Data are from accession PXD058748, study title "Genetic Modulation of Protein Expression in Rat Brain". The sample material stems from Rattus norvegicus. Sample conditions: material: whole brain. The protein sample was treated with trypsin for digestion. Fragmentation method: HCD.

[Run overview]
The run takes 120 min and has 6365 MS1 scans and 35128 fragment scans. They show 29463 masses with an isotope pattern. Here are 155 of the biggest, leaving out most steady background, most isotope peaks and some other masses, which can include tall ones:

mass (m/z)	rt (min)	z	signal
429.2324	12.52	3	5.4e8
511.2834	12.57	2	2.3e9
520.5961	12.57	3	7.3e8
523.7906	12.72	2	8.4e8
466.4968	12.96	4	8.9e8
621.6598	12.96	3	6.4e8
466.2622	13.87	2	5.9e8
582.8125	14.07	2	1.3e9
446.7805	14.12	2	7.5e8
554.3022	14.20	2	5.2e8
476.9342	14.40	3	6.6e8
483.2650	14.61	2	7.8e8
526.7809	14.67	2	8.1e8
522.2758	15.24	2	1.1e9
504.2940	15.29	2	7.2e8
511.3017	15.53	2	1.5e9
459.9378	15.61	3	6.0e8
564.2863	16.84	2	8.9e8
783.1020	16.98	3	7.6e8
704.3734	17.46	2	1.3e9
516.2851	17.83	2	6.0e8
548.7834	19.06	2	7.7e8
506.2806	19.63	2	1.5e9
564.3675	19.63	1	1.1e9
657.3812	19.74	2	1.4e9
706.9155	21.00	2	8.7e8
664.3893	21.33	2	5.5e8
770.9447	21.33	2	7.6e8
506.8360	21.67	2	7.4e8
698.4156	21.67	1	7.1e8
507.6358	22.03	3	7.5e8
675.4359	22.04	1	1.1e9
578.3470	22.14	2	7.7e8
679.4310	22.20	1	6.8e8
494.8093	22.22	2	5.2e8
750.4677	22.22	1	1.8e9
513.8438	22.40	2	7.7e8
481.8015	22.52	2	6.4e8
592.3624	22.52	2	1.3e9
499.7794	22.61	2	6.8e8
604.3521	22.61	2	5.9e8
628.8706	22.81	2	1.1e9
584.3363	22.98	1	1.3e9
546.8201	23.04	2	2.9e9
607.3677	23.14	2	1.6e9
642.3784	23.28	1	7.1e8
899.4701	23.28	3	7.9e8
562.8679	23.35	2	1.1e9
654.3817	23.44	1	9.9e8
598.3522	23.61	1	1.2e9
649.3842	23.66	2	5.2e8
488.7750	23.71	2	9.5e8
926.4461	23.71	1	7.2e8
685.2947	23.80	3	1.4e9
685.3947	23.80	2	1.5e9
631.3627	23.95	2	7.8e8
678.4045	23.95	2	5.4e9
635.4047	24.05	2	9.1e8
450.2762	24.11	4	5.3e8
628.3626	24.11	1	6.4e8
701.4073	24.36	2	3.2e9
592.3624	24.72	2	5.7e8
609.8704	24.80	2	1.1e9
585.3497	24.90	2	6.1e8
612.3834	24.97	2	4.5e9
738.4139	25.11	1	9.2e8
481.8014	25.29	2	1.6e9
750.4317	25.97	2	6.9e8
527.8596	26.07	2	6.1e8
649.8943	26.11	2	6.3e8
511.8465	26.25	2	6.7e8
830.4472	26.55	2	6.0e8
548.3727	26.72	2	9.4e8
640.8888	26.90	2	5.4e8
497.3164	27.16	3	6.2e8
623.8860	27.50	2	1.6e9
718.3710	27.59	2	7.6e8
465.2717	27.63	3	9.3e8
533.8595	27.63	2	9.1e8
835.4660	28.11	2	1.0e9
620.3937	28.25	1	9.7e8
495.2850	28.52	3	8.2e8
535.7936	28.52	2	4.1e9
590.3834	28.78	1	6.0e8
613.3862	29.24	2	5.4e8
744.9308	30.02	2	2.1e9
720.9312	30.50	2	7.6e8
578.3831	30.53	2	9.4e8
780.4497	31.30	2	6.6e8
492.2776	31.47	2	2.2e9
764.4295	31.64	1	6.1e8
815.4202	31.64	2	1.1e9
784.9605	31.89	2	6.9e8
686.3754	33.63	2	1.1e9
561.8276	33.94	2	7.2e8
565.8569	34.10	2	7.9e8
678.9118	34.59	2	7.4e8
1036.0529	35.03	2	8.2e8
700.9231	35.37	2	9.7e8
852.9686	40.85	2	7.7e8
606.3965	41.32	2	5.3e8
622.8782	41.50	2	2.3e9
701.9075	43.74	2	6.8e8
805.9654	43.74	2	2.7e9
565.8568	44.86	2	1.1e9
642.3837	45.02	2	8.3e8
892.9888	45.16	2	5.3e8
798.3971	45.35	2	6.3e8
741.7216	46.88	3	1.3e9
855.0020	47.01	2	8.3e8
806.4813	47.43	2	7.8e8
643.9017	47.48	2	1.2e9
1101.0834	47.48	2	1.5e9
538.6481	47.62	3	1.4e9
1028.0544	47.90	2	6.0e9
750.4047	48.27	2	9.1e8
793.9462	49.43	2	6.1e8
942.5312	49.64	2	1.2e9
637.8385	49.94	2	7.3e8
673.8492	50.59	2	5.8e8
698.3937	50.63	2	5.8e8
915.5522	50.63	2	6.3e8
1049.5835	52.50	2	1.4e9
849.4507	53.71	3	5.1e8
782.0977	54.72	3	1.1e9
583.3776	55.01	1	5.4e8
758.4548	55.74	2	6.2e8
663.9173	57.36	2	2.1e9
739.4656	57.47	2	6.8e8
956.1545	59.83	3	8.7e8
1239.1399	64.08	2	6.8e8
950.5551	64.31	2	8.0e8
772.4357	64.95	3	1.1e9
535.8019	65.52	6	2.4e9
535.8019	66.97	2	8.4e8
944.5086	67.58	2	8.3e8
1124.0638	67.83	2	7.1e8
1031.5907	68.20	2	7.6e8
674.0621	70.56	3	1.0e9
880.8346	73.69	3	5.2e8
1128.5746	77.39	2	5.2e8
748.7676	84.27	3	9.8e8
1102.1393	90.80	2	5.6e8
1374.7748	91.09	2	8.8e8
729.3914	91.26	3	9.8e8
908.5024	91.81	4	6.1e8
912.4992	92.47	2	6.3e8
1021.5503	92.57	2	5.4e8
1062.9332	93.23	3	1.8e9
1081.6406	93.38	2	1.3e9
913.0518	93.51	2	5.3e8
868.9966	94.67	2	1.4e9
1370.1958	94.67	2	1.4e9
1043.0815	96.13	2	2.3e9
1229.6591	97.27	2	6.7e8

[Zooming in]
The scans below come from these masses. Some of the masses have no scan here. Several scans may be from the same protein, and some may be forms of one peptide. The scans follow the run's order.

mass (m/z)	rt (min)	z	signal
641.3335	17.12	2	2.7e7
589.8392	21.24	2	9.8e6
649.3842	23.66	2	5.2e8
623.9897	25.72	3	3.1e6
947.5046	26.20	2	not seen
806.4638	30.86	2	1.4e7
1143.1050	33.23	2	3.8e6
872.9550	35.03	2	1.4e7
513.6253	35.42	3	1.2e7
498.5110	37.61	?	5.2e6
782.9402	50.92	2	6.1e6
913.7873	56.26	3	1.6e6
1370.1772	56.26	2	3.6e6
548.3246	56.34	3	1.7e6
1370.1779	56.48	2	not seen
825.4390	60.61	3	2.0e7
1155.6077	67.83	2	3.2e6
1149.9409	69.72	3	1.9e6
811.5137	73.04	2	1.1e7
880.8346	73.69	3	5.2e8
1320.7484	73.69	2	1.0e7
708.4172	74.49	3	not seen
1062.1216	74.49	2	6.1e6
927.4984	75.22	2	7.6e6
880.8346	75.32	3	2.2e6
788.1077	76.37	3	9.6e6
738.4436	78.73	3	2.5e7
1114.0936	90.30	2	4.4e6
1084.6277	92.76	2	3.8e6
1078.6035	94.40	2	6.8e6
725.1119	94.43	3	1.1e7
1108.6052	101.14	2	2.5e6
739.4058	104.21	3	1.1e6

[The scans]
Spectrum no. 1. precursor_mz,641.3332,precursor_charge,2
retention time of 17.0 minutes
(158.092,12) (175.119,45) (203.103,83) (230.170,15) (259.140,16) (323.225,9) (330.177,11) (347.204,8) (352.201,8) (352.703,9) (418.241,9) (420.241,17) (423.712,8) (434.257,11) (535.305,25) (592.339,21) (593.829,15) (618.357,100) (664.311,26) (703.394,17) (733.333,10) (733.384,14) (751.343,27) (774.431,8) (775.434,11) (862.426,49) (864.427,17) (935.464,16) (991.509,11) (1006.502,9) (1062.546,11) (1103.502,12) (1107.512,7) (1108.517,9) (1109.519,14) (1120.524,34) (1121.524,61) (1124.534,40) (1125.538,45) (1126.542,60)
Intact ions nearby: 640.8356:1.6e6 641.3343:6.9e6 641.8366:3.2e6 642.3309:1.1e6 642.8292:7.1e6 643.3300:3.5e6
Sequence: [+304.2071]-DEDSLAATR [firm]
What each peak is:
y1 +R	175.119
y3 +AT	347.204
y4 +A	418.241
y6 +SL	618.357
y7 +D	733.384
y8 +E	862.426
b1 +[+304.2071]-D	420.241
b3 +ED	664.311
b4 +S	751.343
b5 +L	864.427
b6 +A	935.464
b7 +A	1006.502
y1-NH3	158.092
y2-NH3	259.140
y3-NH3	330.177
b4-H2O	733.333

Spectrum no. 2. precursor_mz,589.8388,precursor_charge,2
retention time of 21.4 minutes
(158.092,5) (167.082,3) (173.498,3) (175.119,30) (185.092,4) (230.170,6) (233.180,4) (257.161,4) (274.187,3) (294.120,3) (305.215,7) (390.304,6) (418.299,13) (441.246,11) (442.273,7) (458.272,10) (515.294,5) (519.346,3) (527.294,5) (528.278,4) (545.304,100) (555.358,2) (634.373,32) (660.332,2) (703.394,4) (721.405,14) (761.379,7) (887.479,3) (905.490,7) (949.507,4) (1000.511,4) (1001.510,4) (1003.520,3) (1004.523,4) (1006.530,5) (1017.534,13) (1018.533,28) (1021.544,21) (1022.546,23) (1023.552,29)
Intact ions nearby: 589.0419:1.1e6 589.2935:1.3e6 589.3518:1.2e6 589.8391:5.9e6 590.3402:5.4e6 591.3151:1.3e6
Sequence: [+304.2071]-ITDSPSVR [firm]
What each peak is:
y1 +R	175.119
y2 +V	274.187
y4 +PS	458.272
y5 +S	545.304
y6 +D	660.332
y7 +T	761.379
b1 +[+304.2071]-I	418.299
b2 +T	519.346
b3 +D	634.373
b4 +S	721.405
b6 +PS	905.490
y1-NH3	158.092
y2-NH3	257.161
y4-NH3	441.246
y5-H2O	527.294
y5-NH3	528.278
b4-H2O	703.394
b6-H2O	887.479
a1	390.304
int SP-H2O	167.082
int SP	185.092
intact tag	305.215

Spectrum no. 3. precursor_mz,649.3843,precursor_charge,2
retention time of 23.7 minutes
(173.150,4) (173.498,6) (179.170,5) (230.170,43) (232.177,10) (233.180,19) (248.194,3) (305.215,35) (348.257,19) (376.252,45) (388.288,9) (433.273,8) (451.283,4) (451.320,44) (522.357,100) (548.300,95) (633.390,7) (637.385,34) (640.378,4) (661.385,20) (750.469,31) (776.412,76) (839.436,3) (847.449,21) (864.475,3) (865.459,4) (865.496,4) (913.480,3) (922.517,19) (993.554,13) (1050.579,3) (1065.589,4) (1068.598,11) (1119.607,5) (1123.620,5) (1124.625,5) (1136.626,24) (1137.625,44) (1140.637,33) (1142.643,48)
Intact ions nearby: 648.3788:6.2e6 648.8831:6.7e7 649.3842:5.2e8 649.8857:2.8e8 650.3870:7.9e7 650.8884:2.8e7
Sequence: [+304.2071]-AGDIDAK[+304.2071] [firm]
What each peak is:
y1 +K[+304.2071]	451.320
y2 +A	522.357
y3 +D	637.385
y4 +I	750.469
y5 +D	865.496
y6 +G	922.517
b1 +[+304.2071]-A	376.252
b2 +G	433.273
b3 +D	548.300
b4 +I	661.385
b5 +D	776.412
b6 +A	847.449
a1	348.257
a4	633.390
precursor-H2O++	640.378
intact tag	305.215

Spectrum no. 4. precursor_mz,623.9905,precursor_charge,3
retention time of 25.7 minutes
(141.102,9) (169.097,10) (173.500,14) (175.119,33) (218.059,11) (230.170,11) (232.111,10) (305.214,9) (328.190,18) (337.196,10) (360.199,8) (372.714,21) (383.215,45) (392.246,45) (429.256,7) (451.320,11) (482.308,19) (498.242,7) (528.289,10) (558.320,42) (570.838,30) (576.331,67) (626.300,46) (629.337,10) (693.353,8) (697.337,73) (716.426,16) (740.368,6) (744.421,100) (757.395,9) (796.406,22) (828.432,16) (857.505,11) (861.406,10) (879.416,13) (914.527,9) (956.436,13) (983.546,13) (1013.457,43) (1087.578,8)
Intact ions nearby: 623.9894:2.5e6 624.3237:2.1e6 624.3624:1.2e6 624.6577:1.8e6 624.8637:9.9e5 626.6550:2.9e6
Sequence: [+304.2071]-SPSPAIGC[+57.0215]VAGADAHR [firm]
What each peak is:
y1 +R	175.119
y3 +AH	383.215
y4 +D	498.242
y6 +GA	626.300
y7 +A	697.337
y8 +V	796.406
y9 +C[+57.0215]	956.436
y10 +G	1013.457
b1 +[+304.2071]-S	392.246
b3 +PS	576.331
b5 +PA	744.421
b6 +I	857.505
b7 +G	914.527
b3-H2O	558.320
a5	716.426
int PA-CO	141.102
int PA	169.097
int GC[+57.0215]	218.059
intact tag	305.214

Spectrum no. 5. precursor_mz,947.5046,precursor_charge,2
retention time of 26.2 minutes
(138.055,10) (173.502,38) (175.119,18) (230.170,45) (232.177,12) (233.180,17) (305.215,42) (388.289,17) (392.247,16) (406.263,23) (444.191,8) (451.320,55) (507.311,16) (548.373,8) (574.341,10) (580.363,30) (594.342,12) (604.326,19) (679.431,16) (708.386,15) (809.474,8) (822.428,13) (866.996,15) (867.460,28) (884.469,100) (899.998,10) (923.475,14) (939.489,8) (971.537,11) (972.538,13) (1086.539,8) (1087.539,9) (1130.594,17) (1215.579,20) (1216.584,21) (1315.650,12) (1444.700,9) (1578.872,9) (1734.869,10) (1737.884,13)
Sequence: [+304.2071]-TTSNNTYEVEK[+304.2071] [firm]
What each peak is:
y1 +K[+304.2071]	451.320
y2 +E	580.363
y3 +V	679.431
y5 +YE	971.537
b1 +[+304.2071]-T	406.263
b2 +T	507.311
b3 +S	594.342
b4 +N	708.386
b5 +N	822.428
b6 +T	923.475
b7 +Y	1086.539
b8 +E	1215.579
intact tag	305.215
y5 13C	972.538
b7 13C	1087.539
b8 13C	1216.584

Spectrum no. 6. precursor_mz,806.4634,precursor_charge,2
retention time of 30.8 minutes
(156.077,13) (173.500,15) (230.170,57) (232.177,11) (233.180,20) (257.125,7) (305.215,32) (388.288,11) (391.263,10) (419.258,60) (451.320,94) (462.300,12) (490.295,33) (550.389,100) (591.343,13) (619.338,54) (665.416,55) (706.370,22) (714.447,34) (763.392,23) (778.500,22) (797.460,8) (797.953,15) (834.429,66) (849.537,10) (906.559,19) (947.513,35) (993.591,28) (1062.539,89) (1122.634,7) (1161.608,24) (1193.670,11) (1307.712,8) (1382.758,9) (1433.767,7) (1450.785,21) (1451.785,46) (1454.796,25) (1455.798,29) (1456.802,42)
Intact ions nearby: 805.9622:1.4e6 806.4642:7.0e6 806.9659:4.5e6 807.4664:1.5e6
Sequence: [+304.2071]-NAESGAIDVK[+304.2071] [firm]
What each peak is:
y1 +K[+304.2071]	451.320
y2 +V	550.389
y3 +D	665.416
y4 +I	778.500
y5 +A	849.537
y6 +G	906.559
y7 +S	993.591
y8 +E	1122.634
y9 +A	1193.670
b1 +[+304.2071]-N	419.258
b2 +A	490.295
b3 +E	619.338
b4 +S	706.370
b5 +G	763.392
b6 +A	834.429
b7 +I	947.513
b8 +D	1062.539
b9 +V	1161.608
a1	391.263
a2	462.300
a3	591.343
precursor-H2O++	797.460
precursor-NH3++	797.953
intact tag	305.215

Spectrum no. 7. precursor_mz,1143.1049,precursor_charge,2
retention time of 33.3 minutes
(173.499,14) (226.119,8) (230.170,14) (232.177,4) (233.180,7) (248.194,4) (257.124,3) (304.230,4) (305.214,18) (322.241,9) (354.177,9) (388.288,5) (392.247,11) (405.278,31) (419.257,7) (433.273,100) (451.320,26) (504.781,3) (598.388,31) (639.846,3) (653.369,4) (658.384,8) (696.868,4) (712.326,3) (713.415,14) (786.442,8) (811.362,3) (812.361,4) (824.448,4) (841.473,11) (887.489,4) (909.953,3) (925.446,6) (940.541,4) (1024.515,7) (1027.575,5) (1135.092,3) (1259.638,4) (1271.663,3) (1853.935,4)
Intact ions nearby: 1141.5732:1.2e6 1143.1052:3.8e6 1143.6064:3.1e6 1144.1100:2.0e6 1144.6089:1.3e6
Sequence: [+304.2071]-QPQQTQENSVQDFK[+304.2071] [firm]
What each peak is:
y1 +K[+304.2071]	451.320
y2 +F	598.388
y3 +D	713.415
y4 +Q	841.473
y5 +V	940.541
y6 +S	1027.575
b1 +[+304.2071]-Q	433.273
b3 +PQ	658.384
b4 +Q	786.442
b5 +T	887.489
y4-NH3	824.448
a1	405.278
int PQ	226.119
int QQ	257.124
int PQQ	354.177
int PQQTQE	712.326
intact tag	305.214

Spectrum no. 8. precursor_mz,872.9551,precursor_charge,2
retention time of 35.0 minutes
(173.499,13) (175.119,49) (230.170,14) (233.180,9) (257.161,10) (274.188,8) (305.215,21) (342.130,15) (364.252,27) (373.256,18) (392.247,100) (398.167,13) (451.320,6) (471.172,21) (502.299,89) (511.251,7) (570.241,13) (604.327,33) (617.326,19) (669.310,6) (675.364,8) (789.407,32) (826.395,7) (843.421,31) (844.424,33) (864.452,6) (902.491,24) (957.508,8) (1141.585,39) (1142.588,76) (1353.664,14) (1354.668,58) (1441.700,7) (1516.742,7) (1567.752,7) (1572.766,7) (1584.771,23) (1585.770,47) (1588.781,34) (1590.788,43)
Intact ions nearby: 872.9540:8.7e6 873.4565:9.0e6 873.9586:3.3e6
Sequence: [+304.2071]-SPDANIPEDEVVR [firm]
What each peak is:
y1 +R	175.119
y2 +V	274.188
y3 +V	373.256
y4 +E	502.299
y5 +D	617.326
y7 +PE	843.421
y10 +ANI	1141.585
y12 +PD	1353.664
b1 +[+304.2071]-S	392.247
b3 +PD	604.327
b4 +A	675.364
b5 +N	789.407
b6 +I	902.491
y2-NH3	257.161
y7-NH3	826.395
a1	364.252
int PED	342.130
int PDAN	398.167
int PEDE	471.172
int PDANI	511.251
int PEDEV	570.241
int PEDEVV	669.310
intact tag	305.215
y7 13C	844.424

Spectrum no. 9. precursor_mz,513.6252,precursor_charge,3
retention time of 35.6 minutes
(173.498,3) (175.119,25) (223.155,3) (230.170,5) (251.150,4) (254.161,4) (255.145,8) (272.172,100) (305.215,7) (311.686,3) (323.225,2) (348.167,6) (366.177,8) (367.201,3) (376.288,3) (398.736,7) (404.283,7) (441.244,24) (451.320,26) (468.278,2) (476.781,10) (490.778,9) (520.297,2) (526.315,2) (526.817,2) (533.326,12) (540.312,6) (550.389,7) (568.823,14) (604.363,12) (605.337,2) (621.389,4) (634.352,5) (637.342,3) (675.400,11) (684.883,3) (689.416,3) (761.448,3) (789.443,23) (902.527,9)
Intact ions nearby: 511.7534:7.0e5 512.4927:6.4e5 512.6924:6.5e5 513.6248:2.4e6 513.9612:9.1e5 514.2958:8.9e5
Sequence: [+304.2071]-VEAANIHIDPR [firm]
What each peak is:
y1 +R	175.119
y2 +P	272.172
y5 +HID	637.342
b1 +[+304.2071]-V	404.283
b2 +E	533.326
b3 +A	604.363
b4 +A	675.400
b5 +N	789.443
b6 +I	902.527
b7++ +H	520.297
b9++ +ID	634.352
y2-H2O	254.161
y2-NH3	255.145
y6-NH3++	367.201
a1	376.288
a5	761.448
int IH-CO	223.155
int IH	251.150
int HID	366.177
intact tag	305.215

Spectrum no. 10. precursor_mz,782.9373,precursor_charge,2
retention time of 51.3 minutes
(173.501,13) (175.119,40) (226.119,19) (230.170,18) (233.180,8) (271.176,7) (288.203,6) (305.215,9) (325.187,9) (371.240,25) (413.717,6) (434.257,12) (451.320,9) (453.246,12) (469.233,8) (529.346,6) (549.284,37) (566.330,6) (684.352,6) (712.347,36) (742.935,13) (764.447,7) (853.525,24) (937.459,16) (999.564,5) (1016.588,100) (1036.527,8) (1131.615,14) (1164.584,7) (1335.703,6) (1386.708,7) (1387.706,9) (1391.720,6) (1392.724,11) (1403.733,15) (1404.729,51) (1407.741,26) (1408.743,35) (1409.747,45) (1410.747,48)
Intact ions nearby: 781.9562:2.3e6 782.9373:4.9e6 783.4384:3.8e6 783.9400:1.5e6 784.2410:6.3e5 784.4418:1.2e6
Sequence: [+304.2071]-EDYPQVQILR [firm]
What each peak is:
y1 +R	175.119
y2 +L	288.203
y4 +QI	529.346
y7 +PQV	853.525
y8 +Y	1016.588
y9 +D	1131.615
b1 +[+304.2071]-E	434.257
b2 +D	549.284
b3 +Y	712.347
b5 +PQ	937.459
b6 +V	1036.527
b7 +Q	1164.584
y2-NH3	271.176
y8-NH3	999.564
a3	684.352
int PQ	226.119
int PQV	325.187
int PQVQ	453.246
int PQVQI	566.330
intact tag	305.215

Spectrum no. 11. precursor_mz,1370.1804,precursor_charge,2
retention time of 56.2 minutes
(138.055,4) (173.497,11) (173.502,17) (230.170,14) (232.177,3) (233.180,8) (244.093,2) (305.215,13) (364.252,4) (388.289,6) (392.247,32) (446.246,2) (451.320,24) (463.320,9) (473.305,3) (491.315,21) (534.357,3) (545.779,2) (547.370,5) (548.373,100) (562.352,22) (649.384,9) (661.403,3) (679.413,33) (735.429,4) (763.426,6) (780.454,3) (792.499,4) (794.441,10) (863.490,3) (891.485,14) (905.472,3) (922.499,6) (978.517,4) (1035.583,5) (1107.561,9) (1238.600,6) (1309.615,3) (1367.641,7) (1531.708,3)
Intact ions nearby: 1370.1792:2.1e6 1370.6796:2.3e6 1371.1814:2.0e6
Sequence: [+304.2071]-SVASNQSEMEYSSLQDMPK[+304.2071] [firm]
What each peak is:
y1 +K[+304.2071]	451.320
y2 +P	548.373
y3 +M	679.413
y4 +D	794.441
y5 +Q	922.499
y6 +L	1035.583
b1 +[+304.2071]-S	392.247
b2 +V	491.315
b3 +A	562.352
b4 +S	649.384
b5 +N	763.426
b6 +Q	891.485
b7 +S	978.517
b8 +E	1107.561
b9 +M	1238.600
b10 +E	1367.641
y3-H2O	661.403
y5-NH3	905.472
b2-H2O	473.305
a1	364.252
a2	463.320
a3	534.357
a5	735.429
a6	863.490
int QD	244.093
intact tag	305.215

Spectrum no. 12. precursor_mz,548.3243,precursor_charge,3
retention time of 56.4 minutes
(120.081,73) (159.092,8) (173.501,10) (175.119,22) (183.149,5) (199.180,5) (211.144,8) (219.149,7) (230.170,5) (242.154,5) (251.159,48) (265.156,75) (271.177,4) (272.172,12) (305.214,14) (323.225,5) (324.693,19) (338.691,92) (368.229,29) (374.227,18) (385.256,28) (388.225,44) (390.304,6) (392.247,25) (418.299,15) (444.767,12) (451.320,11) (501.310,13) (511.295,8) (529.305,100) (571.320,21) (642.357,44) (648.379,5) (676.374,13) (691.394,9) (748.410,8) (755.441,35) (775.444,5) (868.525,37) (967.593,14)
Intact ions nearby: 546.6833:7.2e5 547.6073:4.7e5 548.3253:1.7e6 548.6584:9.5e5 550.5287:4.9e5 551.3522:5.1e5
Sequence: [+304.2071]-SHFVLIAGEPLR [firm]
What each peak is:
y1 +R	175.119
y3 +PL	385.256
y5 +GE	571.320
y6 +A	642.357
y7 +I	755.441
y8 +L	868.525
y9 +V	967.593
b1 +[+304.2071]-S	392.247
b2 +H	529.305
b2++	265.156
b3 +F	676.374
b3++	338.691
b4 +V	775.444
b4++	388.225
b5++ +L	444.767
b6++ +I	501.310
y2-NH3	271.177
y3-NH3	368.229
b2-H2O	511.295
a3	648.379
int PL-CO	183.149
int PL	211.144
F immonium	120.081
intact tag	305.214

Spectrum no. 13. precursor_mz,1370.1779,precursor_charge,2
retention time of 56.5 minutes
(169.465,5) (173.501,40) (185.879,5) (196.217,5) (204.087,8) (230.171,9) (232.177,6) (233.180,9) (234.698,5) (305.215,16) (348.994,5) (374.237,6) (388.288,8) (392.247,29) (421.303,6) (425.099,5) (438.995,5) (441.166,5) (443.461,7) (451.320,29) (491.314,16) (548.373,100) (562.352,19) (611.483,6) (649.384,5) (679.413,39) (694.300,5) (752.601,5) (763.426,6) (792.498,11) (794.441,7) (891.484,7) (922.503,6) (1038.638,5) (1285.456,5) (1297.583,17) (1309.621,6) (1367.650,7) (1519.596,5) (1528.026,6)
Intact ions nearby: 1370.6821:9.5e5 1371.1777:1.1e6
The same precursor as scan 11 and at about the same time. Recurring here: scan 11's b5, b6, b10, y1, y2, y3, y4 and y5.
Sequence: [+304.2071]-SVASNQSEMEYSSLQDMPK[+304.2071] [firm]
What each peak is:
y1 +K[+304.2071]	451.320
y2 +P	548.373
y3 +M	679.413
y4 +D	794.441
y5 +Q	922.503
b1 +[+304.2071]-S	392.247
b2 +V	491.314
b3 +A	562.352
b4 +S	649.384
b5 +N	763.426
b6 +Q	891.484
b10	1367.650
intact tag	305.215

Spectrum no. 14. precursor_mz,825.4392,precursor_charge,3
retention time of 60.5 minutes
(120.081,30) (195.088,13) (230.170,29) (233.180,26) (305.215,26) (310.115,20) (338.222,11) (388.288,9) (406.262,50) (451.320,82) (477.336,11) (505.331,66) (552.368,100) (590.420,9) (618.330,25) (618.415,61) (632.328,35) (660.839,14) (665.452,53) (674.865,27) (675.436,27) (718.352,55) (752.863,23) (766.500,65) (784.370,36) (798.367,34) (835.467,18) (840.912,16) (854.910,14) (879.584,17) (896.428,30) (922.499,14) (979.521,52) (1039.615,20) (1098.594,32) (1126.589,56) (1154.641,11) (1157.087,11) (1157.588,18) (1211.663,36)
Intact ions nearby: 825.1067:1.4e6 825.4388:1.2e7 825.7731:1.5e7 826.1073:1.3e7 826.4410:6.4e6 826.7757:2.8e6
Sequence: [+304.2071]-TVIGC[+57.0215]SGFHGDC[+57.0215]LTLTK[+304.2071] [firm]
What each peak is:
y1 +K[+304.2071]	451.320
y2 +T	552.368
y3 +L	665.452
y4 +T	766.500
y5 +L	879.584
y6 +C[+57.0215]	1039.615
y7 +D	1154.641
y8 +G	1211.663
y9++ +H	674.865
b1 +[+304.2071]-T	406.262
b2 +V	505.331
b3 +I	618.415
b4 +G	675.436
b5 +C[+57.0215]	835.467
b6 +S	922.499
b7 +G	979.521
b8 +F	1126.589
b9++ +H	632.328
b10++ +G	660.839
b11++ +D	718.352
b12++ +C[+57.0215]	798.367
b13++ +L	854.910
b14-H2O++	896.428
a2	477.336
a3	590.420
a8	1098.594
int HG	195.088
int HGD	310.115
F immonium	120.081
intact tag	305.215

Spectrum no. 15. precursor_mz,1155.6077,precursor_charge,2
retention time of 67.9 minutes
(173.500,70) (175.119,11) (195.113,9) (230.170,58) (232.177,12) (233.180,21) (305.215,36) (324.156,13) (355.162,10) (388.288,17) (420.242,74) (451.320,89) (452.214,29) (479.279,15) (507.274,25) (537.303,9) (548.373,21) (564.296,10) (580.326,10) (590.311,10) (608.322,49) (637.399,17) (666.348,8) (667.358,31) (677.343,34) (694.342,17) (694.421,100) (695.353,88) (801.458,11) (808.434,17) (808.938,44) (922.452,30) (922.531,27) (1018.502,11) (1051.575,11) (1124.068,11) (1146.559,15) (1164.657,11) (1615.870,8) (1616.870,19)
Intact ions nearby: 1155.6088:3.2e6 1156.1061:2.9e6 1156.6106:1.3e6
Sequence: [+304.2071]-DSTSPPEQLELDGWK[+304.2071] [firm]
What each peak is:
y1 +K[+304.2071]	451.320
y2 +W	637.399
y3 +G	694.421
y5 +LD	922.531
y6 +E	1051.575
y7 +L	1164.657
y11	1615.870
y11++	808.434
b1 +[+304.2071]-D	420.242
b2 +S	507.274
b3 +T	608.322
b4 +S	695.353
b7 +PPE	1018.502
b8 +Q	1146.559
b3-H2O	590.311
b4-H2O	677.343
a2	479.279
a3	580.326
a4	667.358
int PP	195.113
int PPE	324.156
int PEQ	355.162
int PPEQ	452.214
int PPEQLE	694.342
intact tag	305.215

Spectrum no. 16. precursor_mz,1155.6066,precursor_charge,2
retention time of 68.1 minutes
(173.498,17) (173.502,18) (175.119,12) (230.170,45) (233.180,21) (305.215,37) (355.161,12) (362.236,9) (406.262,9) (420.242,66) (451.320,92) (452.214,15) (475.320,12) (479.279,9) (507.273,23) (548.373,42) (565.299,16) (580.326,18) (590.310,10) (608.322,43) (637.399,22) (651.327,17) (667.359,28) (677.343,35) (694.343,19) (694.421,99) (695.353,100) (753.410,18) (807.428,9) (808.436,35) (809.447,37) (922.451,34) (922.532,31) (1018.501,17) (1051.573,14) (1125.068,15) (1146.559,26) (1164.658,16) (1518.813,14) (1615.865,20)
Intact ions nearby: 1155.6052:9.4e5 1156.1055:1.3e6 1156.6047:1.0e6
Same precursor as scan 15 and at about the same time. Shared peaks include that scan's y1, y2, y3, y5, y6, y7, y11 and y11++.
Sequence: [+304.2071]-DSTSPPEQLELDGWK[+304.2071] [firm]
What each peak is:
y1 +K[+304.2071]	451.320
y2 +W	637.399
y3 +G	694.421
y4 +D	809.447
y5 +L	922.532
y6 +E	1051.573
y7 +L	1164.658
y10 +PEQ	1518.813
y11 +P	1615.865
y11++	808.436
b1 +[+304.2071]-D	420.242
b2 +S	507.273
b3 +T	608.322
b4 +S	695.353
b7 +PPE	1018.501
b8 +Q	1146.559
b3-H2O	590.310
b4-H2O	677.343
a2	479.279
a3	580.326
a4	667.359
int PEQ	355.161
int PPEQ	452.214
int PPEQL	565.299
int PPEQLE	694.343
intact tag	305.215

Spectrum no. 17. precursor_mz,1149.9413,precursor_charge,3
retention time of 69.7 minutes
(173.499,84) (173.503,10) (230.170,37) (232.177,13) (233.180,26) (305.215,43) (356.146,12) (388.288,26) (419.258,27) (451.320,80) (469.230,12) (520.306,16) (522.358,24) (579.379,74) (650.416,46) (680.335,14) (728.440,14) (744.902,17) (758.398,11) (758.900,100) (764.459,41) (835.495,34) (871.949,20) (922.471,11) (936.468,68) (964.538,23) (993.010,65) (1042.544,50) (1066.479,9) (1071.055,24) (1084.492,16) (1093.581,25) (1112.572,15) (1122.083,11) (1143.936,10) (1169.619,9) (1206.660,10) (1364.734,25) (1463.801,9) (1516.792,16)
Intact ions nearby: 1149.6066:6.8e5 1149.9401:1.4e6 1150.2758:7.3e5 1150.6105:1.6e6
Sequence: [+304.2071]-NTC[+57.0215]SSTEK[+304.2071]PEELVGTLEEANAGAK[+304.2071] [firm]
What each peak is:
y1 +K[+304.2071]	451.320
y2 +A	522.358
y3 +G	579.379
y4 +A	650.416
y5 +N	764.459
y6 +A	835.495
y7 +E	964.538
y8 +E	1093.581
y9 +L	1206.660
y11 +GT	1364.734
y12 +V	1463.801
b1 +[+304.2071]-N	419.258
b2 +T	520.306
b3 +C[+57.0215]	680.335
b7	1084.492
b8 +K[+304.2071]	1516.792
b8++	758.900
b10++ +PE	871.949
b11++ +E	936.468
b12++ +L	993.010
b13++ +V	1042.544
b14++ +G	1071.055
b7-H2O	1066.479
b15-H2O++	1112.572
b16-NH3++	1169.619
precursor-H2O+++	1143.936
int PEE	356.146
int PEEL	469.230
intact tag	305.215

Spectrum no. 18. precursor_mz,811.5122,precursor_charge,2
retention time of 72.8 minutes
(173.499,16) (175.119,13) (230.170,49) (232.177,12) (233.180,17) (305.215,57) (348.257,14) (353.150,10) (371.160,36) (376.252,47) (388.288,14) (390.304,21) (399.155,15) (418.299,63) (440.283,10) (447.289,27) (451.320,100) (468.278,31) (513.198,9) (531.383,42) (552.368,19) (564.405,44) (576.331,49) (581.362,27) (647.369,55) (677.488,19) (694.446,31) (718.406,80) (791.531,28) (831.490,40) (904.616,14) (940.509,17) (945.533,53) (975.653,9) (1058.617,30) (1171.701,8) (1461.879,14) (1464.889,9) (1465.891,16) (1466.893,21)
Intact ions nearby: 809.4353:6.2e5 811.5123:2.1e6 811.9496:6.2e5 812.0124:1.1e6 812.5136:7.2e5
Sequence: [+304.2071]-AAEAAINILK[+304.2071] [firm]
What each peak is:
y1 +K[+304.2071]	451.320
y2 +L	564.405
y3 +I	677.488
y4 +N	791.531
y5 +I	904.616
y6 +A	975.653
b1 +[+304.2071]-A	376.252
b2 +A	447.289
b3 +E	576.331
b4 +A	647.369
b5 +A	718.406
b6 +I	831.490
b7 +N	945.533
b8 +I	1058.617
b9 +L	1171.701
a1	348.257
intact tag	305.215

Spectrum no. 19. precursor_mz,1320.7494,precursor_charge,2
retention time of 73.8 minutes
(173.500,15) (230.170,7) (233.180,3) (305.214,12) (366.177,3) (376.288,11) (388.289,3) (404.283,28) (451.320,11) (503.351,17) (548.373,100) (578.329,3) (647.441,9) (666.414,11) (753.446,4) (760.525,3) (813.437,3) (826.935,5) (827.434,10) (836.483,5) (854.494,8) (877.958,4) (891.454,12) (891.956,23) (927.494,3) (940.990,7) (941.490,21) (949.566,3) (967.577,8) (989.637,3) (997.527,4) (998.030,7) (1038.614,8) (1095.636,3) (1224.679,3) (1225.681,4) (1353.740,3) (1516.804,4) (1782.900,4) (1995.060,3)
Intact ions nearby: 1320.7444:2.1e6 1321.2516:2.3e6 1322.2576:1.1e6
Sequence: [+304.2071]-VVYSTLAGEQYHEVLVPK[+304.2071] [firm]
What each peak is:
y1 +K[+304.2071]	451.320
y2 +P	548.373
y3 +V	647.441
y4 +L	760.525
b1 +[+304.2071]-V	404.283
b2 +V	503.351
b3 +Y	666.414
b4 +S	753.446
b5 +T	854.494
b6 +L	967.577
b7 +A	1038.614
b8 +G	1095.636
b9 +E	1224.679
b12++ +QYH	826.935
b13++ +E	891.454
b14++ +V	940.990
b15++ +L	997.527
b5-H2O	836.483
b6-H2O	949.566
a1	376.288
int HEV	366.177
intact tag	305.214
b13++ 13C	891.956
b15++ 13C	998.030
b9 13C	1225.681

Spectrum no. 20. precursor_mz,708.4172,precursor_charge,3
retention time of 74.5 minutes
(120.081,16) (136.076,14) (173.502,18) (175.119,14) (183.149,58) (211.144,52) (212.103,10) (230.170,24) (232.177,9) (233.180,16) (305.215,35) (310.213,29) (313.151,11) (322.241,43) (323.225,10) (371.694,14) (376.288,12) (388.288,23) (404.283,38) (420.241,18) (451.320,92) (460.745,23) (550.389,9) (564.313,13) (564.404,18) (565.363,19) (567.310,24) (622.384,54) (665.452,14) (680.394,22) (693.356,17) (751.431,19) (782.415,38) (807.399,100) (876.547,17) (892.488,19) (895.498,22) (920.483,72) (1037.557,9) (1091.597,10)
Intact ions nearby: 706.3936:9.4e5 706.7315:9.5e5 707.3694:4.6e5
Sequence: [+304.2071]-DFIATQGPLPNTLK[+304.2071] [firm]
What each peak is:
y1 +K[+304.2071]	451.320
y2 +L	564.404
y3 +T	665.452
y5 +PN	876.547
b1 +[+304.2071]-D	420.241
b2 +F	567.310
b3 +I	680.394
b4 +A	751.431
b7 +TQG	1037.557
int PNT	313.151
F immonium	120.081
intact tag	305.215

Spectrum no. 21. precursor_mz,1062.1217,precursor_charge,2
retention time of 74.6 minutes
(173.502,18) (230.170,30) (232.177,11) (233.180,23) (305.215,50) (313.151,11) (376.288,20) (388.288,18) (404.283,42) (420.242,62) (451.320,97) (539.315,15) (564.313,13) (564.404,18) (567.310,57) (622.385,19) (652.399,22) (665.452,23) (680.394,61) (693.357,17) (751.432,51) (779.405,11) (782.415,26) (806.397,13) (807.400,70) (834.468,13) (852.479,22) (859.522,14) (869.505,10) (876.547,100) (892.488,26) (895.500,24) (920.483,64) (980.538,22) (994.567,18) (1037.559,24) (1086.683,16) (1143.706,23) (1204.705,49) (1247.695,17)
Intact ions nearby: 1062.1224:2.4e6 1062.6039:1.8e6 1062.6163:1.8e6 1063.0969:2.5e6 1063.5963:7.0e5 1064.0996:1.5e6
Same neutral mass as scan 20, in a different charge state and at about the same time. Recurring here: that scan's b2, b3, b4, b7, y1, y2, y3 and y5.
Sequence: [+304.2071]-DFIATQGPLPNTLK[+304.2071] [firm]
What each peak is:
y1 +K[+304.2071]	451.320
y2 +L	564.404
y3 +T	665.452
y5 +PN	876.547
y7 +PL	1086.683
y8 +G	1143.706
b1 +[+304.2071]-D	420.242
b2 +F	567.310
b3 +I	680.394
b4 +A	751.432
b5 +T	852.479
b6 +Q	980.538
b7 +G	1037.559
b9 +PL	1247.695
y5-NH3	859.522
b5-H2O	834.468
a2	539.315
a3	652.399
int PNT	313.151
intact tag	305.215

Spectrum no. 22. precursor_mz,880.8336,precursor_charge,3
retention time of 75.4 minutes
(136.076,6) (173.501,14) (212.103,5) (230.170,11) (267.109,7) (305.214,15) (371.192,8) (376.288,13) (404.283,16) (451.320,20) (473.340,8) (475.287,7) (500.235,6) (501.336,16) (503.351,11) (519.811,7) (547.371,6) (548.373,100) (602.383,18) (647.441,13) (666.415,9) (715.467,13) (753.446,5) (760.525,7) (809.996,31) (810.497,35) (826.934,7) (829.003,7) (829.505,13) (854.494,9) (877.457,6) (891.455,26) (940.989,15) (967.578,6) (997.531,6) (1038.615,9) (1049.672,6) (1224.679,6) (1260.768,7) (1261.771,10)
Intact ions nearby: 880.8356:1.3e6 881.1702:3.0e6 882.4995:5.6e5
Same neutral mass as scan 19, at another charge, but 2 min later. Recurring here: scan 19's b12++, b13++, b14++, b15++, y1, y2, y3 and y4.
Sequence: [+304.2071]-VVYSTLAGEQYHEVLVPK[+304.2071] [firm]
What each peak is:
y1 +K[+304.2071]	451.320
y2 +P	548.373
y3 +V	647.441
y4 +L	760.525
b1 +[+304.2071]-V	404.283
b2 +V	503.351
b3 +Y	666.415
b4 +S	753.446
b5 +T	854.494
b6 +L	967.578
b7 +A	1038.615
b9 +GE	1224.679
b12++ +QYH	826.934
b13++ +E	891.455
b14++ +V	940.989
b15++ +L	997.531
a1	376.288
int HE	267.109
int LAGE	371.192
Y immonium	136.076
intact tag	305.214

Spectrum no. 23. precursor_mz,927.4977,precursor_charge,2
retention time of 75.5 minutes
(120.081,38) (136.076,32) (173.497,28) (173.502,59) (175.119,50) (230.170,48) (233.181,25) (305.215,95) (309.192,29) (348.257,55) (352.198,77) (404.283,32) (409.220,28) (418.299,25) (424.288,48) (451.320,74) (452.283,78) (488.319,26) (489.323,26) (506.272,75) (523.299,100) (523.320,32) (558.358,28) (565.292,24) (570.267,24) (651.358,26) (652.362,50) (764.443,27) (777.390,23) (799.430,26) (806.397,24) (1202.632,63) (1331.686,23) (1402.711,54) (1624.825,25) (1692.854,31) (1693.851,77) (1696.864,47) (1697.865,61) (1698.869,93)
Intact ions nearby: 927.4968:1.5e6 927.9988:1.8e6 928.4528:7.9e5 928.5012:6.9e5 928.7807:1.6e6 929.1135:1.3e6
Sequence: [+304.2071]-FAEFQYLQPGPPR [firm]
What each peak is:
y1 +R	175.119
y5	523.299
y6 +Q	651.358
y7 +L	764.443
y10 +FQY	1202.632
y12 +AE	1402.711
b1 +[+304.2071]-F	452.283
b2 +A	523.320
b3 +E	652.362
b4 +F	799.430
b8	1331.686
y3-NH3	352.198
y4-NH3	409.220
y5-NH3	506.272
a1	424.288
F immonium	120.081
Y immonium	136.076
intact tag	305.215

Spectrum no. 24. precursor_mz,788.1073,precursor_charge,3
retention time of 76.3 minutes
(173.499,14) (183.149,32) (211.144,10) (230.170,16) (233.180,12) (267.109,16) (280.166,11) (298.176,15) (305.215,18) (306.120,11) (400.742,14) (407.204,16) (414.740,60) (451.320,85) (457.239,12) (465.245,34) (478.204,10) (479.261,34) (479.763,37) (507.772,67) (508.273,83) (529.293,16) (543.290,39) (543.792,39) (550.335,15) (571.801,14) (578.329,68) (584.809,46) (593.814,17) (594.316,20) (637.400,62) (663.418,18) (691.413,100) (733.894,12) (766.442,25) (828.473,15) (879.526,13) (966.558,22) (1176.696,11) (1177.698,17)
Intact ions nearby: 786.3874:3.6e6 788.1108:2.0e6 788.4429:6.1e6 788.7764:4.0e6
Sequence: [+304.2071]-C[+57.0215]LIHEGATPISLEWK[+304.2071] [firm]
What each peak is:
y1 +K[+304.2071]	451.320
y2 +W	637.400
y3 +E	766.442
y4 +L	879.526
y5 +S	966.558
y7 +PI	1176.696
b1 +[+304.2071]-C[+57.0215]	465.245
b2 +L	578.329
b3 +I	691.413
b4 +H	828.473
b4++	414.740
b5++ +E	479.261
b6++ +G	507.772
b7++ +A	543.290
b8++ +T	593.814
b8-H2O++	584.809
a2	550.335
a3	663.418
int PI-CO	183.149
int PI	211.144
int HE	267.109
int PIS-H2O	280.166
int PIS	298.176
intact tag	305.215
b5++ 13C	479.763
b6++ 13C	508.273
b7++ 13C	543.792
b8++ 13C	594.316

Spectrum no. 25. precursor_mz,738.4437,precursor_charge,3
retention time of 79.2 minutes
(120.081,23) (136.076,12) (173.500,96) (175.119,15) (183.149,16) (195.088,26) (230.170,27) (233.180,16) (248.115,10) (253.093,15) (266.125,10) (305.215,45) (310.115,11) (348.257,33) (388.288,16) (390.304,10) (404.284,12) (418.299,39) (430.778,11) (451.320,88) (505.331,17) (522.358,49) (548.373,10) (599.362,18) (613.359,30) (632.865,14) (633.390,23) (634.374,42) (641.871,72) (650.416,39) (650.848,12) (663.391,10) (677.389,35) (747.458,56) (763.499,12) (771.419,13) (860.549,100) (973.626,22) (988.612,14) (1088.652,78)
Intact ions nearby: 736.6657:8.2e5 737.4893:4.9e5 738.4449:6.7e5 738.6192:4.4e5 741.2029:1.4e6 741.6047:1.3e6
Sequence: [+304.2071]-ISEILLDHGAPIQAK[+304.2071] [firm]
What each peak is:
y1 +K[+304.2071]	451.320
y2 +A	522.358
y3 +Q	650.416
y4 +I	763.499
y5++ +P	430.778
y7 +GA	988.612
b1 +[+304.2071]-I	418.299
b2 +S	505.331
b3 +E	634.374
b4 +I	747.458
b5 +L	860.549
b6 +L	973.626
b7 +D	1088.652
b8++ +H	613.359
b9++ +G	641.871
b10++ +A	677.389
y3-NH3	633.390
b9-H2O++	632.865
a1	390.304
int HG	195.088
int DH	253.093
int HGA	266.125
int DHG	310.115
intact tag	305.215

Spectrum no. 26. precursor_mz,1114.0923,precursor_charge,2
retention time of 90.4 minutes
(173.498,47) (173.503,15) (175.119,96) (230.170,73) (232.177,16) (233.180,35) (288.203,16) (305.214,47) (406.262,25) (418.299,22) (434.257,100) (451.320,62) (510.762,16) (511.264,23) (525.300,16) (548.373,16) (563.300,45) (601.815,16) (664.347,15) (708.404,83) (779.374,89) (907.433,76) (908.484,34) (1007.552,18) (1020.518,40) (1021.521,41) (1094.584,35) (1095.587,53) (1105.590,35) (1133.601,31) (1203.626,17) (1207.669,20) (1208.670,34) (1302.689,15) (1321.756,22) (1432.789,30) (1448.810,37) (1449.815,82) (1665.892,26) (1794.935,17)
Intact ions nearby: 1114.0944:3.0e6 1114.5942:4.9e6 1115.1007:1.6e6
Sequence: [+304.2071]-EETDQLLSVAEGSYLIR [firm]
What each peak is:
y1 +R	175.119
y2 +I	288.203
y6	708.404
y8 +AE	908.484
y9 +V	1007.552
y10 +S	1094.584
y11 +L	1207.669
y13 +QL	1448.810
b1 +[+304.2071]-E	434.257
b2 +E	563.300
b3 +T	664.347
b4 +D	779.374
b5 +Q	907.433
b6 +L	1020.518
b7 +L	1133.601
a1	406.262
precursor-NH3++	1105.590
intact tag	305.214
b6 13C	1021.521

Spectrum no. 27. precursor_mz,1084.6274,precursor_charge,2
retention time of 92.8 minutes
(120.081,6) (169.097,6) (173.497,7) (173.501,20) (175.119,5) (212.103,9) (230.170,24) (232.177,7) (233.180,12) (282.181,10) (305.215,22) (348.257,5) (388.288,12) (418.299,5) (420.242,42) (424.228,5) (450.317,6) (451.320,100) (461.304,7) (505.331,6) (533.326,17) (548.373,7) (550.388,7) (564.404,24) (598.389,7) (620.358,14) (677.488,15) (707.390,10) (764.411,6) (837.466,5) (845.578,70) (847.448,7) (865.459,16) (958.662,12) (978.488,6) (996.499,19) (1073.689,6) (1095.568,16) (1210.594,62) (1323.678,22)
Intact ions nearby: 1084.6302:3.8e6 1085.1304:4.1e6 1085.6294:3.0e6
Sequence: [+304.2071]-DLSSGTMVDIPALIK[+304.2071] [firm]
What each peak is:
y1 +K[+304.2071]	451.320
y2 +I	564.404
y3 +L	677.488
y5 +PA	845.578
y6 +I	958.662
y7 +D	1073.689
b1 +[+304.2071]-D	420.242
b2 +L	533.326
b3 +S	620.358
b4 +S	707.390
b5 +G	764.411
b6 +T	865.459
b7 +M	996.499
b8 +V	1095.568
b9 +D	1210.594
b10 +I	1323.678
b6-H2O	847.448
b7-H2O	978.488
a2	505.331
a6	837.466
int PA	169.097
int IPA	282.181
intact tag	305.215

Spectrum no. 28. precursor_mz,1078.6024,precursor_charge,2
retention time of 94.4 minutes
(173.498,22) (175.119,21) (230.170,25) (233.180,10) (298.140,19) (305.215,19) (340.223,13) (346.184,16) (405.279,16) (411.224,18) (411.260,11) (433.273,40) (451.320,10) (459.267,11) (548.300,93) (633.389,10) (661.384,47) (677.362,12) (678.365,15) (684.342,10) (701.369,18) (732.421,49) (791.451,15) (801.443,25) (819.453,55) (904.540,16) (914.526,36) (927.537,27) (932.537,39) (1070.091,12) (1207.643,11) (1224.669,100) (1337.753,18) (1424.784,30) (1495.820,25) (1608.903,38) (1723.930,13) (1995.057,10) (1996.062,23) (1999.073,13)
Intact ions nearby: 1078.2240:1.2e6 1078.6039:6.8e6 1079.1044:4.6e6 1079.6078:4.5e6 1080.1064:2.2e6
Sequence: [+304.2071]-QDLASLPAELINQIGNR [firm]
What each peak is:
y1 +R	175.119
y3 +GN	346.184
y4 +I	459.267
y6 +NQ	701.369
y8 +LI	927.537
y11 +PAE	1224.669
y12 +L	1337.753
y13 +S	1424.784
y14 +A	1495.820
y15 +L	1608.903
y16 +D	1723.930
b1 +[+304.2071]-Q	433.273
b2 +D	548.300
b3 +L	661.384
b4 +A	732.421
b5 +S	819.453
b6 +L	932.537
y6-NH3	684.342
y11-NH3	1207.643
b5-H2O	801.443
b6-H2O	914.526
a1	405.279
a3	633.389
a6	904.540
precursor-NH3++	1070.091
int PAE	298.140
int LPAE	411.224
intact tag	305.215

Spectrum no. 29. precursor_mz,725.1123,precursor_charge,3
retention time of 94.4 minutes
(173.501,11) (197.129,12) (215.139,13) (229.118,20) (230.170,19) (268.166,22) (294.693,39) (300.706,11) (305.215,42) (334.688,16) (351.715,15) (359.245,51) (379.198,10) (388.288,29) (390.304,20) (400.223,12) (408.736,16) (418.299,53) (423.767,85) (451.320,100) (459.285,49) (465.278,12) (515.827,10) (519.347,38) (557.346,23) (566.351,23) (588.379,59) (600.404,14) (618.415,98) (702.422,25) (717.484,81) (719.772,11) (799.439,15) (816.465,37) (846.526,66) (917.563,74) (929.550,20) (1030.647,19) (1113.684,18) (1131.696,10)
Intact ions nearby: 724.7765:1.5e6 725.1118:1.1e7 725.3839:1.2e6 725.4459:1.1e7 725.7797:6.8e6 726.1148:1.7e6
Sequence: [+304.2071]-ITVVEALTLLNNHK[+304.2071] [firm]
What each peak is:
y1 +K[+304.2071]	451.320
y2 +H	588.379
y2++	294.693
y3 +N	702.422
y3++	351.715
y4 +N	816.465
y4++	408.736
y5 +L	929.550
y5++	465.278
b1 +[+304.2071]-I	418.299
b2 +T	519.347
b3 +V	618.415
b4 +V	717.484
b5 +E	846.526
b6 +A	917.563
b7 +L	1030.647
b8 +T	1131.696
y4-NH3	799.439
y4-NH3++	400.223
b3-H2O	600.404
b8-H2O	1113.684
a1	390.304
int LT-H2O	197.129
int LT	215.139
int VE	229.118
intact tag	305.215

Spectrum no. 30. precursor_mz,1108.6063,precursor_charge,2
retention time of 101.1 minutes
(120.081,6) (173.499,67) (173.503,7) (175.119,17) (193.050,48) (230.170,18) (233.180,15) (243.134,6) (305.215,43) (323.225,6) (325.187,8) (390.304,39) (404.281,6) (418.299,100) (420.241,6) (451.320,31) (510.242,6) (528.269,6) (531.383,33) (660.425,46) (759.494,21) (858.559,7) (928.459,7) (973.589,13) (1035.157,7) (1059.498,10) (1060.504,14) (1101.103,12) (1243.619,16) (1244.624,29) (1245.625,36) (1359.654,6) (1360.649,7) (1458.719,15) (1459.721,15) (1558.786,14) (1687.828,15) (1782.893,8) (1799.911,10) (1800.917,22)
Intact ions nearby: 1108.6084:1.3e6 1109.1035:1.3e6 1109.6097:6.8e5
Sequence: [+304.2071]-IIEVVDAIMTTAQSHQR [firm]
What each peak is:
y1 +R	175.119
y8	928.459
y9 +M	1059.498
y11 +AI	1243.619
b1 +[+304.2071]-I	418.299
b2 +I	531.383
b3 +E	660.425
b4 +V	759.494
b5 +V	858.559
b6 +D	973.589
y4-NH3	510.242
a1	390.304
intact tag	305.215

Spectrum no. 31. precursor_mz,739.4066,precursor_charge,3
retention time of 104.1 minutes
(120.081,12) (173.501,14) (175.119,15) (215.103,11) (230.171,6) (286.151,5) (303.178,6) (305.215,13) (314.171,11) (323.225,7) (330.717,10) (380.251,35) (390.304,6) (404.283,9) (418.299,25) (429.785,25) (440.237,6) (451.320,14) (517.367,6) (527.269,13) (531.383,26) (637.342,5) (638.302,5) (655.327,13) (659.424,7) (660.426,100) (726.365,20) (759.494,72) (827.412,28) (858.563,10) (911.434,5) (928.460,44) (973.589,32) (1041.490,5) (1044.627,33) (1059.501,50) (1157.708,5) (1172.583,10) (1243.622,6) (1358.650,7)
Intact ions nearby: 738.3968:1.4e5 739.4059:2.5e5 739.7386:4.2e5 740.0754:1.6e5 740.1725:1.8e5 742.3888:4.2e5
Same neutral mass as scan 30, in a different charge state, but 3 min later. The peaks in common include scan 30's b3, b4, b5, b6, y1, y8, y9 and y11.
Sequence: [+304.2071]-IIEVVDAIMTTAQSHQR [firm]
What each peak is:
y1 +R	175.119
y2 +Q	303.178
y3 +H	440.237
y4 +S	527.269
y5 +Q	655.327
y6 +A	726.365
y7 +T	827.412
y8 +T	928.460
y9 +M	1059.501
y10 +I	1172.583
y11 +A	1243.622
y12 +D	1358.650
b1 +[+304.2071]-I	418.299
b2 +I	531.383
b3 +E	660.426
b4 +V	759.494
b5 +V	858.563
b6 +D	973.589
b7 +A	1044.627
b8 +I	1157.708
y2-NH3	286.151
y5-NH3	638.302
y8-NH3	911.434
y9-H2O	1041.490
a1	390.304
int VD	215.103
int VVD	314.171
intact tag	305.215

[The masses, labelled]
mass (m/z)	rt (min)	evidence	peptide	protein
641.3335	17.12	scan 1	[+304.2071]-DEDSLAATR	Trmt10c
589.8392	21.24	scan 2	[+304.2071]-ITDSPSVR	Ank1
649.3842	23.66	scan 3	[+304.2071]-AGDIDAK[+304.2071]	Ncdn
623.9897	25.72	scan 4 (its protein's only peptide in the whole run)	[+304.2071]-SPSPAIGC[+57.0215]VAGADAHR	Hycc1 (rests on one peptide)
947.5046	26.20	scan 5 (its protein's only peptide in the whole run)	[+304.2071]-TTSNNTYEVEK[+304.2071]	Polr3a (rests on one peptide)
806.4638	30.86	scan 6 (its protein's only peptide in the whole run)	[+304.2071]-NAESGAIDVK[+304.2071]	C9orf72 (rests on one peptide)
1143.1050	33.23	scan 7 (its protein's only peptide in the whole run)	[+304.2071]-QPQQTQENSVQDFK[+304.2071]	Usp33 (rests on one peptide)
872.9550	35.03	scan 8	[+304.2071]-SPDANIPEDEVVR	Rcsd1
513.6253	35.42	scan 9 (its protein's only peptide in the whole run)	[+304.2071]-VEAANIHIDPR	Cdh8 (rests on one peptide)
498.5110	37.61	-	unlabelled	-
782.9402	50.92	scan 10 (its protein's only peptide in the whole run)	[+304.2071]-EDYPQVQILR	Rimkla (rests on one peptide)
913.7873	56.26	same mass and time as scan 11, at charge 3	[+304.2071]-SVASNQSEMEYSSLQDMPK[+304.2071]	Ccar2
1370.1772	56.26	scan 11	[+304.2071]-SVASNQSEMEYSSLQDMPK[+304.2071]	Ccar2
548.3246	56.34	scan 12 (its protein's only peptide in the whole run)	[+304.2071]-SHFVLIAGEPLR	Pir (rests on one peptide)
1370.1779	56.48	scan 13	[+304.2071]-SVASNQSEMEYSSLQDMPK[+304.2071]	Ccar2
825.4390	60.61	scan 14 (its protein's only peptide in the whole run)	[+304.2071]-TVIGC[+57.0215]SGFHGDC[+57.0215]LTLTK[+304.2071]	Psmb1 (rests on one peptide)
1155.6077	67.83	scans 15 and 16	[+304.2071]-DSTSPPEQLELDGWK[+304.2071]	Trmt10c
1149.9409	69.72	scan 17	[+304.2071]-NTC[+57.0215]SSTEK[+304.2071]PEELVGTLEEANAGAK[+304.2071]	Rcsd1
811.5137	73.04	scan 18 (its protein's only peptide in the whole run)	[+304.2071]-AAEAAINILK[+304.2071]	Prkra (rests on one peptide)
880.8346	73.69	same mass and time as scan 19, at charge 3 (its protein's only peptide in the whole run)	[+304.2071]-VVYSTLAGEQYHEVLVPK[+304.2071]	Tnr (rests on one peptide)
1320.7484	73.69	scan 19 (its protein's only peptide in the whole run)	[+304.2071]-VVYSTLAGEQYHEVLVPK[+304.2071]	Tnr (rests on one peptide)
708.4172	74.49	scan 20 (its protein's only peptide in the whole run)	[+304.2071]-DFIATQGPLPNTLK[+304.2071]	Ptprj (rests on one peptide)
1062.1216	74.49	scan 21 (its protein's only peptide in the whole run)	[+304.2071]-DFIATQGPLPNTLK[+304.2071]	Ptprj (rests on one peptide)
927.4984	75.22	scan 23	[+304.2071]-FAEFQYLQPGPPR	Ccar2
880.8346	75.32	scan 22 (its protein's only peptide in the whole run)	[+304.2071]-VVYSTLAGEQYHEVLVPK[+304.2071]	Tnr (rests on one peptide)
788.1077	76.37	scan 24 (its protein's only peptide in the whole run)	[+304.2071]-C[+57.0215]LIHEGATPISLEWK[+304.2071]	Hspg2 (rests on one peptide)
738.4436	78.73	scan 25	[+304.2071]-ISEILLDHGAPIQAK[+304.2071]	Ank1
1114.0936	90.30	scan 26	[+304.2071]-EETDQLLSVAEGSYLIR	Chn3
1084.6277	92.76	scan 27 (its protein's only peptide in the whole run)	[+304.2071]-DLSSGTMVDIPALIK[+304.2071]	Dapk1 (rests on one peptide)
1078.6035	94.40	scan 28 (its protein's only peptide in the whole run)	[+304.2071]-QDLASLPAELINQIGNR	Nacc1 (rests on one peptide)
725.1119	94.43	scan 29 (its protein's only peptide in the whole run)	[+304.2071]-ITVVEALTLLNNHK[+304.2071]	Ndufaf4 (rests on one peptide)
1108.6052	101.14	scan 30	[+304.2071]-IIEVVDAIMTTAQSHQR	Pfkp
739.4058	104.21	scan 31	[+304.2071]-IIEVVDAIMTTAQSHQR	Pfkp

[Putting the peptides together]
- Scans 1, 15 and 16: 2 peptides of tRNA methyltransferase 10 homolog C (Trmt10c, Q5U2R4). These scans cover residues 49-63 and 82-90 of its 414 residues.
- Scans 2 and 25: 2 peptides of Ankyrin 1 (Ank1, A0A8I6GAS7). These scans cover residues 291-305 and 1680-1687 of its 1895 residues.
- Scans 8 and 17: 2 peptides of RCSD domain containing 1 (Rcsd1, A0A8I5YCC4). These scans cover residues 268-291 and 360-372 of its 438 residues.
- Scans 11, 13 and 23: 2 peptides of Cell cycle and apoptosis regulator 2 (Ccar2, F1LM55). These scans cover residues 405-417 and 674-692 of its 922 residues.